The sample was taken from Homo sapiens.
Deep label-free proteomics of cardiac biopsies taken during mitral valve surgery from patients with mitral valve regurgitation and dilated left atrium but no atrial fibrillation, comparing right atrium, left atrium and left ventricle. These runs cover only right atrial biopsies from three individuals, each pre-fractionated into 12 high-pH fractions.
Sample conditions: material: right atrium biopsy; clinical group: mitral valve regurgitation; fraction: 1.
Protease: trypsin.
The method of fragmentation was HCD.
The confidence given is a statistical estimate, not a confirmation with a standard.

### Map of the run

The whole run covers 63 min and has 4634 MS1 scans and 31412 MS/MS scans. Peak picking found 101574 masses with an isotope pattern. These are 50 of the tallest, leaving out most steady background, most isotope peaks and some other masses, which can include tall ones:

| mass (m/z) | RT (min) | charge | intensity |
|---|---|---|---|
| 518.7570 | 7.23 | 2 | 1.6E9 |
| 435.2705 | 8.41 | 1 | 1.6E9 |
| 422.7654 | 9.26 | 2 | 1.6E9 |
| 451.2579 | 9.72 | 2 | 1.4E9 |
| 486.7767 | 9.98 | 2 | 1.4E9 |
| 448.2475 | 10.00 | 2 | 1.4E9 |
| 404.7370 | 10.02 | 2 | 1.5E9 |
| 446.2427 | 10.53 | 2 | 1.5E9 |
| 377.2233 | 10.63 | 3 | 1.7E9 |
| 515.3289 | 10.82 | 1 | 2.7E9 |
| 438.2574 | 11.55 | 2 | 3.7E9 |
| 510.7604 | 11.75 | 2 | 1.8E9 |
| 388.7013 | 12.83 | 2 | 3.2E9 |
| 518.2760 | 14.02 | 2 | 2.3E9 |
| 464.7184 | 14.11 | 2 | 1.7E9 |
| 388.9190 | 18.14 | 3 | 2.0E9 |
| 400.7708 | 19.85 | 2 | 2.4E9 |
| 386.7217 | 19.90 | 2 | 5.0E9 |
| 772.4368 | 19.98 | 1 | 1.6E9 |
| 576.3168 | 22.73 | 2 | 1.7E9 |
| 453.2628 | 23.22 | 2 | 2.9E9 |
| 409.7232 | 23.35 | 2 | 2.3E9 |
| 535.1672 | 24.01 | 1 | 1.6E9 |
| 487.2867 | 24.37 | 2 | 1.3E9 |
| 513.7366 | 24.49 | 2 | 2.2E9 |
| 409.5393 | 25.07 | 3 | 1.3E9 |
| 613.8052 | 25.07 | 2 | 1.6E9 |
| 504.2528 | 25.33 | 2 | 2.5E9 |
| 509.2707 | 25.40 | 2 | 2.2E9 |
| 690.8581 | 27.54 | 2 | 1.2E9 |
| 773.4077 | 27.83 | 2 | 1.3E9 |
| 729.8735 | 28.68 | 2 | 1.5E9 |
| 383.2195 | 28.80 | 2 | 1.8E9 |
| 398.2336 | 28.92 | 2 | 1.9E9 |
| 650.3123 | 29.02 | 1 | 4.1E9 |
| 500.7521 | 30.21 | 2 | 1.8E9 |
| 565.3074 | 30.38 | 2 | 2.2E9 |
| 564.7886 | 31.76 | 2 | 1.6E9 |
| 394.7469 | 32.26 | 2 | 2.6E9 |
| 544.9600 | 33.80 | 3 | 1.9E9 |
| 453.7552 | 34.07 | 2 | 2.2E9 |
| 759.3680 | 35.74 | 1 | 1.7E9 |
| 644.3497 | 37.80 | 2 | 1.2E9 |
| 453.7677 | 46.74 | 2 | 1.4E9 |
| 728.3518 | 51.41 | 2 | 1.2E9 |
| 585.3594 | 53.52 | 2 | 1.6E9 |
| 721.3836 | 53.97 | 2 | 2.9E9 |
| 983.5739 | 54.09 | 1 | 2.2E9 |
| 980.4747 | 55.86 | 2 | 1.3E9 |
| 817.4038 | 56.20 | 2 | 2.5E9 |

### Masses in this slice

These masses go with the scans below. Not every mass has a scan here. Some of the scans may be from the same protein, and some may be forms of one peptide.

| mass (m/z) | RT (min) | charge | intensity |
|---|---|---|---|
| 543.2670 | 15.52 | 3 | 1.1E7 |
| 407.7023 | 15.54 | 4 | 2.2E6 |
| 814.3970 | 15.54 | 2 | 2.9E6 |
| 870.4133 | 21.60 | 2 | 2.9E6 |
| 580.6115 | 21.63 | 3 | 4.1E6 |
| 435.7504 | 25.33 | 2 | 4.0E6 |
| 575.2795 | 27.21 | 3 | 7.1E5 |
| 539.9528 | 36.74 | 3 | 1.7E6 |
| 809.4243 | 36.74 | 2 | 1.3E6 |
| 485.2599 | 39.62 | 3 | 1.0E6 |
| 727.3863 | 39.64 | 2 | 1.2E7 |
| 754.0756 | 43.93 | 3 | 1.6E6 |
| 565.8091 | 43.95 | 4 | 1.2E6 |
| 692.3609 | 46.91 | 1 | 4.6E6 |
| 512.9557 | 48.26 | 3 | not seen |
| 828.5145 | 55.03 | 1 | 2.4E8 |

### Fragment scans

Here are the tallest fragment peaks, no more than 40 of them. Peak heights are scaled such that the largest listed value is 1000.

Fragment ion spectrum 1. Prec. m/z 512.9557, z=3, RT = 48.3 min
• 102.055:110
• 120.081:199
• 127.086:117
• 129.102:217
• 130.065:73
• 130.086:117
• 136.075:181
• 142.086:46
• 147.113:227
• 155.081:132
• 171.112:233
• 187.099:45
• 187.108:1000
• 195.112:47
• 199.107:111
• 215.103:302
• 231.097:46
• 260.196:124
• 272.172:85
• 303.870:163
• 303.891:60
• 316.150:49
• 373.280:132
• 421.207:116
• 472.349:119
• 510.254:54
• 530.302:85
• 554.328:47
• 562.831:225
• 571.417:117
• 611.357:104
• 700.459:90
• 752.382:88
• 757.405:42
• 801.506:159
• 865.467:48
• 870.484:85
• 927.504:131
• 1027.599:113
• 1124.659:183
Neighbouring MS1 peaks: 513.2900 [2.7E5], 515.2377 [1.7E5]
Marked peaks: [(147.113, "y1 +K"), (260.196, "y2 +I"), (373.280, "y3 +L"), (472.349, "y4 +V"), (571.417, "y5 +V"), (700.459, "y6 +E"), (801.506, "y7 +T"), (1027.599, "y9 +PE"), (1124.659, "y10 +P"), (562.831, "y10 2+"), (611.357, "y11 2+ +P"), (215.103, "b2 +DV"), (316.150, "b3 +T"), (510.254, "b5 +PP"), (129.102, "y1-H2O"), (130.086, "y1-NH3"), (187.108, "a2"), (171.112, "int TP-CO"), (195.112, "int PP"), (199.107, "int TP"), (231.097, "int ET"), (421.207, "int PPPE"), (102.055, "imm(E)")]
ID: DVTPPPETEVVLIK, probability 0.99
Protein: Microtubule-associated protein 4 (MAP4, P27816)

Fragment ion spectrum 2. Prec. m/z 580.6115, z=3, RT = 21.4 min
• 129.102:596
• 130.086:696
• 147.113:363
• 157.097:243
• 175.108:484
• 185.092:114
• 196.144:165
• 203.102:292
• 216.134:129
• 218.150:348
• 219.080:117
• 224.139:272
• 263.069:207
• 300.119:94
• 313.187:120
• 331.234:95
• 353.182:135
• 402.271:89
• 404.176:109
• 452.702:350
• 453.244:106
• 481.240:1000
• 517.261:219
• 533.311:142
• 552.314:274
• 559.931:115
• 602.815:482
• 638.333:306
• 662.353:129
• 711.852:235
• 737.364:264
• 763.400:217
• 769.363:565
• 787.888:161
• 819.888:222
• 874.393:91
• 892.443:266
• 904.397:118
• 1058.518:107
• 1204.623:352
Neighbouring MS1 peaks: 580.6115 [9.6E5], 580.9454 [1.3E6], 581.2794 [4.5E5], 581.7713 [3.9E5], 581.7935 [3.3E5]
Marked peaks: [(147.113, "y1 +K"), (218.150, "y2 +A"), (331.234, "y3 +L"), (402.271, "y4 +A"), (533.311, "y5 +M"), (662.353, "y6 +E"), (763.400, "y7 +T"), (892.443, "y8 +E"), (1204.623, "y11 +PSK"), (602.815, "y11 2+"), (638.333, "y12 2+ +A"), (711.852, "y13 2+ +M[Oxidation]"), (769.363, "y14 2+ +D"), (819.888, "y15 2+ +T"), (203.102, "b2 +TT"), (129.102, "y1-H2O"), (130.086, "y1-NH3"), (737.364, "y14-CH4SO 2+"), (787.888, "y15-CH4SO 2+"), (185.092, "b2-H2O"), (300.119, "b3-H2O"), (175.108, "a2"), (216.134, "int SK"), (219.080, "int M[Oxidation]A"), (263.069, "int DM[Oxidation]"), (313.187, "int PSK")]
ID: TTDM[Oxidation]APSKETEMALAK, probability 0.99
Protein: Microtubule-associated protein 4 (MAP4, P27816)

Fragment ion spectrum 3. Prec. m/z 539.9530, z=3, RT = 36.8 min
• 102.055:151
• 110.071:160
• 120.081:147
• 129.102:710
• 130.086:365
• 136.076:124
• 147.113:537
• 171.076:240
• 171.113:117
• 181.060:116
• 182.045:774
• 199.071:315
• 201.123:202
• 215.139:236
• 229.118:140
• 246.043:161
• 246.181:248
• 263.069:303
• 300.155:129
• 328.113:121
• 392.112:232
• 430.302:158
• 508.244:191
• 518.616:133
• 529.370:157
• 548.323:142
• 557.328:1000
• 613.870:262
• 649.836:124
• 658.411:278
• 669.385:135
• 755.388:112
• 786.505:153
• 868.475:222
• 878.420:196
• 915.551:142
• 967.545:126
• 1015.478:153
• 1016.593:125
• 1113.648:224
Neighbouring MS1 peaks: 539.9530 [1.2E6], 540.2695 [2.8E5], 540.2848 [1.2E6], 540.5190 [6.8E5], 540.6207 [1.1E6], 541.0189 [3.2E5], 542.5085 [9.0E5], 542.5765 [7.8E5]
Marked peaks: [(147.113, "y1 +K"), (246.181, "y2 +V"), (430.302, "y4 +AL"), (529.370, "y5 +V"), (658.411, "y6 +E"), (786.505, "y7 +K"), (915.551, "y8 +E"), (1016.593, "y9 +T"), (1113.648, "y10 +P"), (557.328, "y10 2+"), (613.870, "y11 2+ +L"), (263.069, "b2 +DM[Oxidation]"), (392.112, "b3 +E"), (129.102, "y1-H2O"), (130.086, "y1-NH3"), (548.323, "y10-H2O 2+"), (669.385, "y12-H2O 2+"), (199.071, "b2-CH4SO"), (328.113, "b3-CH4SO"), (518.616, "prec-CH4SO 3+"), (171.113, "int VA"), (201.123, "int EV-CO"), (229.118, "int EV"), (300.155, "int EVA"), (102.055, "imm(E)")]
ID: DM[Oxidation]ELPTEKEVALVK, probability 0.99
Protein: Microtubule-associated protein 4 (MAP4, P27816)

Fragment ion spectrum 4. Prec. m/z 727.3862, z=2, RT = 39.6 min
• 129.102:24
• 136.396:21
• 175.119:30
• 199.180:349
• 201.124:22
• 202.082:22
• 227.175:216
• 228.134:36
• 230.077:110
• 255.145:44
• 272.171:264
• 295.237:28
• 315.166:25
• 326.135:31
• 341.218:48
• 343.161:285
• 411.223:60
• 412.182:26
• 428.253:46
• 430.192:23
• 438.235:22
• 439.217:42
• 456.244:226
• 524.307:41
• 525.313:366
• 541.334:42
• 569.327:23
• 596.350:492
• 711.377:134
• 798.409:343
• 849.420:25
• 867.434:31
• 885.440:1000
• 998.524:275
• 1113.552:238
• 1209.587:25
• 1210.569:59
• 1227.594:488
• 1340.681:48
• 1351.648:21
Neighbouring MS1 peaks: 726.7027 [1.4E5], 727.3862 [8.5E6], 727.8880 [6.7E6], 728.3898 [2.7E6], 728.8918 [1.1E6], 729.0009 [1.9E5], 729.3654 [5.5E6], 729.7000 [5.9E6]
Marked peaks: [(175.119, "y1 +R"), (272.171, "y2 +P"), (525.313, "y5 +PGV"), (596.350, "y6 +A"), (711.377, "y7 +D"), (798.409, "y8 +S"), (885.440, "y9 +S"), (998.524, "y10 +L"), (1113.552, "y11 +D"), (1227.594, "y12 +N"), (1340.681, "y13 +L"), (227.175, "b2 +IL"), (341.218, "b3 +N"), (456.244, "b4 +D"), (569.327, "b5 +L"), (255.145, "y2-NH3"), (867.434, "y9-H2O"), (1209.587, "y12-H2O"), (1210.569, "y12-NH3"), (438.235, "b4-H2O"), (439.217, "b4-NH3"), (199.180, "a2"), (541.334, "a5"), (201.124, "int LS"), (202.082, "int ND-CO"), (228.134, "int LN"), (230.077, "int ND"), (343.161, "int LND"), (430.192, "int NDLS")]
ID: ILNDLSSDAPGVPR, probability 0.99
Protein: Cyclic AMP-responsive element-binding protein 1 (CREB1, P16220)

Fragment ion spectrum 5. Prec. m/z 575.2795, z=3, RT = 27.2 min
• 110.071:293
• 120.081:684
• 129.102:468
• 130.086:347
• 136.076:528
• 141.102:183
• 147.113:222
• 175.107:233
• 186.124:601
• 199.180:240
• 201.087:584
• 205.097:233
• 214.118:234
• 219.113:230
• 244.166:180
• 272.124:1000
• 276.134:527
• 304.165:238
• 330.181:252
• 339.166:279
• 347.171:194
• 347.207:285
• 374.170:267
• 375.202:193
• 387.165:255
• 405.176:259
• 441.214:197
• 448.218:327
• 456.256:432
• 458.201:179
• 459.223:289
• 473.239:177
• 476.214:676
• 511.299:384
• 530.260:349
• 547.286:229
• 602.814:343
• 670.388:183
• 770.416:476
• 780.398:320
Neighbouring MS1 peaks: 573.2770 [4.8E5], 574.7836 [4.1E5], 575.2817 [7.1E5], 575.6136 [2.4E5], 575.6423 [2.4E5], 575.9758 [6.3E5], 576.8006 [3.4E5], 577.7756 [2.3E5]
Marked peaks: [(147.113, "y1 +K"), (602.814, "y11 2+"), (129.102, "y1-H2O"), (130.086, "y1-NH3"), (175.107, "a2")]
ID: TTDMAPSKETEMALAK, probability 0.60 / other, probability 0.40
Protein: Microtubule-associated protein 4 (MAP4, P27816), if the peptide is right

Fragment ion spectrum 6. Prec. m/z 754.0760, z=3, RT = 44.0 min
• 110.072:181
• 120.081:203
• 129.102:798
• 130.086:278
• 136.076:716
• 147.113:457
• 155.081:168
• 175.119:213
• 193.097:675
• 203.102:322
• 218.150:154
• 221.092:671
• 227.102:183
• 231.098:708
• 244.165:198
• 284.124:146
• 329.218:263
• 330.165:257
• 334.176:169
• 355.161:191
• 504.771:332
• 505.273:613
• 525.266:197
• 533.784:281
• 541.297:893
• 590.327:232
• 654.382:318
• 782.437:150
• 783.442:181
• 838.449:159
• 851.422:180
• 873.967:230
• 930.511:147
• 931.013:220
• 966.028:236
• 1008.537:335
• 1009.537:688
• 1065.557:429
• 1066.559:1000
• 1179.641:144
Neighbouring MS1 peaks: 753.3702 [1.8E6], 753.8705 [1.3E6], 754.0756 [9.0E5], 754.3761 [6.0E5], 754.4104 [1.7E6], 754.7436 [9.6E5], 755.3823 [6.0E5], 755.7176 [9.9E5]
Marked peaks: [(147.113, "y1 +K"), (218.150, "y2 +A"), (838.449, "y15 2+"), (873.967, "y16 2+ +A"), (930.511, "y17 2+ +L"), (966.028, "y18 2+ +A"), (231.098, "b2 +TE"), (330.165, "b3 +V"), (129.102, "y1-H2O"), (130.086, "y1-NH3"), (203.102, "a2"), (654.382, "int PTKLDV"), (931.013, "y17 2+ M+1")]
ID: TEVALAKDMESPTKLDVTLAK, probability 0.90
Protein: Microtubule-associated protein 4 (MAP4, P27816)

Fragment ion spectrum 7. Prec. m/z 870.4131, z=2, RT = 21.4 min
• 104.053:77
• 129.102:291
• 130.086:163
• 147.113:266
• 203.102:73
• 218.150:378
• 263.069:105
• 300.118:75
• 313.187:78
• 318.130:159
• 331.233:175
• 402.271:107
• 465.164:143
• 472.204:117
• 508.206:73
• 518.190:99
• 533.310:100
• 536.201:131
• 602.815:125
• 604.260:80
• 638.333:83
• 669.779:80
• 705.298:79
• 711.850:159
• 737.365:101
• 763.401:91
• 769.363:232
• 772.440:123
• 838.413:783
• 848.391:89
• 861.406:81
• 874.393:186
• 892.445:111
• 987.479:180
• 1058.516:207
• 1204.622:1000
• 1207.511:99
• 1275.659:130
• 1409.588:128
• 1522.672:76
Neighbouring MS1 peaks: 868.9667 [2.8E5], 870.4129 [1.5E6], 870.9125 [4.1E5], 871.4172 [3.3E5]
Same neutral mass as scan 2, at another charge and at about the same time. Shared peaks include that scan's y5, y7, y8, y11, y11 2+, y12 2+, y13 2+ and y14 2+.
Marked peaks: [(147.113, "y1 +K"), (218.150, "y2 +A"), (331.233, "y3 +L"), (402.271, "y4 +A"), (533.310, "y5 +M"), (763.401, "y7 +TE"), (892.445, "y8 +E"), (1204.622, "y11 +PSK"), (602.815, "y11 2+"), (1275.659, "y12 +A"), (638.333, "y12 2+"), (711.850, "y13 2+ +M[Oxidation]"), (769.363, "y14 2+ +D"), (203.102, "b2 +TT"), (318.130, "b3 +D"), (465.164, "b4 +M[Oxidation]"), (536.201, "b5 +A"), (1207.511, "b11"), (604.260, "b11 2+"), (669.779, "b12 2+ +M"), (1409.588, "b13 +A"), (705.298, "b13 2+"), (1522.672, "b14 +L"), (129.102, "y1-H2O"), (130.086, "y1-NH3"), (737.365, "y14-CH4SO 2+"), (300.118, "b3-H2O"), (472.204, "b5-CH4SO"), (518.190, "b5-H2O"), (508.206, "a5"), (838.413, "prec-CH4SO 2+"), (861.406, "prec-H2O 2+"), (263.069, "int DM[Oxidation]"), (313.187, "int PSK"), (104.053, "imm(M)")]
ID: TTDM[Oxidation]APSKETEMALAK, probability 0.99
Protein: Microtubule-associated protein 4 (MAP4, P27816)

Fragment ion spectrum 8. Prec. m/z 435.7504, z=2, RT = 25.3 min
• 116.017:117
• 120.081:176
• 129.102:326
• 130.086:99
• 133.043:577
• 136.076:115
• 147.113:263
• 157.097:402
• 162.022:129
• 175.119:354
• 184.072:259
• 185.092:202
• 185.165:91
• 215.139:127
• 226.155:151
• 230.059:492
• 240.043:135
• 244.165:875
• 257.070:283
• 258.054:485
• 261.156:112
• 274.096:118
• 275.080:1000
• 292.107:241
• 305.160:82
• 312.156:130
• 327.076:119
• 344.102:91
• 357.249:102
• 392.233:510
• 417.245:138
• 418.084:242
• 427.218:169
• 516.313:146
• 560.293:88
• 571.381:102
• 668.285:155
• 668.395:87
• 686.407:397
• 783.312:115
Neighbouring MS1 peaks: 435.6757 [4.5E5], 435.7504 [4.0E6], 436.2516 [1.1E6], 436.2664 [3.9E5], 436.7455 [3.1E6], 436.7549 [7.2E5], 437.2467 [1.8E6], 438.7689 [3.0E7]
Marked peaks: [(147.113, "y1 +K"), (244.165, "y2 +P"), (357.249, "y3 +L"), (571.381, "y5 +TL"), (686.407, "y6 +S[Formyl]"), (392.233, "y7 2+ +P"), (185.092, "b2 +SP"), (129.102, "y1-H2O"), (130.086, "y1-NH3"), (226.155, "y2-H2O"), (668.395, "y6-H2O"), (157.097, "a2"), (427.218, "int PS[Formyl]TL")]
ID: SPS[Formyl]TLLPK, probability 0.85 / other, probability 0.15
Protein: Microtubule-associated protein 4 (MAP4, P27816)

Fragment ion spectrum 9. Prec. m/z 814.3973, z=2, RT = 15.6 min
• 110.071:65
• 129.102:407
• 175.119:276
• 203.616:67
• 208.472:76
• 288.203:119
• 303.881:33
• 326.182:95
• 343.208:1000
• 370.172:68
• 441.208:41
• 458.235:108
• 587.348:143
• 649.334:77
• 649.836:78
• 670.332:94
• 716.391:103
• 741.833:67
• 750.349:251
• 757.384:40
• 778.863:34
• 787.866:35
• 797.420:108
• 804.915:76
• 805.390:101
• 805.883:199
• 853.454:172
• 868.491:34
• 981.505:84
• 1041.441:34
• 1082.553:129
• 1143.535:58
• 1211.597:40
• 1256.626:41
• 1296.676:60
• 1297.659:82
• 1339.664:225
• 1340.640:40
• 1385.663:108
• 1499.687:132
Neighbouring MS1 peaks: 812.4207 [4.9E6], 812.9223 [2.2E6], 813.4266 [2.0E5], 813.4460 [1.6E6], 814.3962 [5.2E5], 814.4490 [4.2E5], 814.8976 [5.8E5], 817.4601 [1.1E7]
Marked peaks: [(175.119, "y1 +R"), (288.203, "y2 +L"), (587.348, "y5 +GLE"), (716.391, "y6 +E"), (853.454, "y7 +H"), (981.505, "y8 +Q"), (1082.553, "y9 +T"), (1211.597, "y10 +E"), (1339.664, "y12 +GA"), (670.332, "y12 2+"), (1499.687, "y13 +C[Carbamidomethyl]"), (750.349, "y13 2+"), (1041.441, "b9"), (741.833, "y13-NH3 2+"), (805.390, "prec-H2O 2+"), (805.883, "prec-NH3 2+"), (110.071, "imm(H)")]
ID: KC[Carbamidomethyl]GAETQHEGLELR, probability 0.99
Protein: Guanine nucleotide-exchange factor SEC12 (PREB, Q9HCU5)

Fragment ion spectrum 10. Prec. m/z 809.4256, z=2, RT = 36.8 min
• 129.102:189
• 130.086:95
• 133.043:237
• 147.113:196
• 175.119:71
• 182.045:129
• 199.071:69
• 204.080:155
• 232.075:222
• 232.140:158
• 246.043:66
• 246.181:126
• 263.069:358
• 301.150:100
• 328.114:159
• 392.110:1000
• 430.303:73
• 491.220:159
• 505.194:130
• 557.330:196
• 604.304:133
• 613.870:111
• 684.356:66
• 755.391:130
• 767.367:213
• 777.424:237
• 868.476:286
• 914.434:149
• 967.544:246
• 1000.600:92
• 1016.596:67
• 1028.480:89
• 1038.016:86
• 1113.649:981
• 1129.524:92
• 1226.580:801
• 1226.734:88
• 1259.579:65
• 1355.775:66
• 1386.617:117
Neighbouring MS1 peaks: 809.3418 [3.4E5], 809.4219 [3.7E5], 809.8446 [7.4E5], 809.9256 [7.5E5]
Same neutral mass as scan 3, at another charge and at about the same time. The peaks in common include that scan's b3, y1, y2, y4, y9, y10, y10 2+ and y11 2+.
Marked peaks: [(147.113, "y1 +K"), (246.181, "y2 +V"), (430.303, "y4 +AL"), (1016.596, "y9"), (1113.649, "y10 +P"), (557.330, "y10 2+"), (1226.734, "y11 +L"), (613.870, "y11 2+"), (1355.775, "y12 +E"), (263.069, "b2 +DM[Oxidation]"), (392.110, "b3 +E"), (505.194, "b4 +L"), (1259.579, "b11"), (129.102, "y1-H2O"), (130.086, "y1-NH3"), (199.071, "b2-CH4SO"), (328.114, "b3-CH4SO"), (777.424, "prec-CH4SO 2+"), (684.356, "int PTEKEV")]
ID: DM[Oxidation]ELPTEKEVALVK, probability 0.99
Protein: Microtubule-associated protein 4 (MAP4, P27816)

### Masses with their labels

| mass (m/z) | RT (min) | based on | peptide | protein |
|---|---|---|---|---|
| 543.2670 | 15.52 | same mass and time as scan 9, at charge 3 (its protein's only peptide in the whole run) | KC[Carbamidomethyl]GAETQHEGLELR | PREB (rests on one peptide) |
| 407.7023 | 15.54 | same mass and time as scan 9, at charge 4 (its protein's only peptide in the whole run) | KC[Carbamidomethyl]GAETQHEGLELR | PREB (rests on one peptide) |
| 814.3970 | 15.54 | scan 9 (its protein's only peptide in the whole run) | KC[Carbamidomethyl]GAETQHEGLELR | PREB (rests on one peptide) |
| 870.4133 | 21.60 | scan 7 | TTDM[Oxidation]APSKETEMALAK | MAP4 |
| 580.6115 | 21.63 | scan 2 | TTDM[Oxidation]APSKETEMALAK | MAP4 |
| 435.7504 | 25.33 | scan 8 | SPS[Formyl]TLLPK | MAP4 |
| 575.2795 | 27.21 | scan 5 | TTDMAPSKETEMALAK (uncertain) | MAP4, if the peptide is right |
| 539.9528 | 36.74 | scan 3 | DM[Oxidation]ELPTEKEVALVK | MAP4 |
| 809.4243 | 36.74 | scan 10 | DM[Oxidation]ELPTEKEVALVK | MAP4 |
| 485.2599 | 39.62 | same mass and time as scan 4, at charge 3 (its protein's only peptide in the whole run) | ILNDLSSDAPGVPR | CREB1 (rests on one peptide) |
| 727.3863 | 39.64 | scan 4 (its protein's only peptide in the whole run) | ILNDLSSDAPGVPR | CREB1 (rests on one peptide) |
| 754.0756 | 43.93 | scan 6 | TEVALAKDMESPTKLDVTLAK | MAP4 |
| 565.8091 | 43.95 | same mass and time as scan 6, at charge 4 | TEVALAKDMESPTKLDVTLAK | MAP4 |
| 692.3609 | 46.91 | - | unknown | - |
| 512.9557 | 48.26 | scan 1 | DVTPPPETEVVLIK | MAP4 |
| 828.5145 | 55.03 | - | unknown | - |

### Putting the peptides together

- Scans 1, 2, 3, 6, 7, 8 and 10: 5 peptides of Microtubule-associated protein 4 (MAP4, P27816). These scans cover residues 247-262, 270-290, 305-318, 519-532 and 825-832 of its 1152 residues. Scan 5 may belong here too.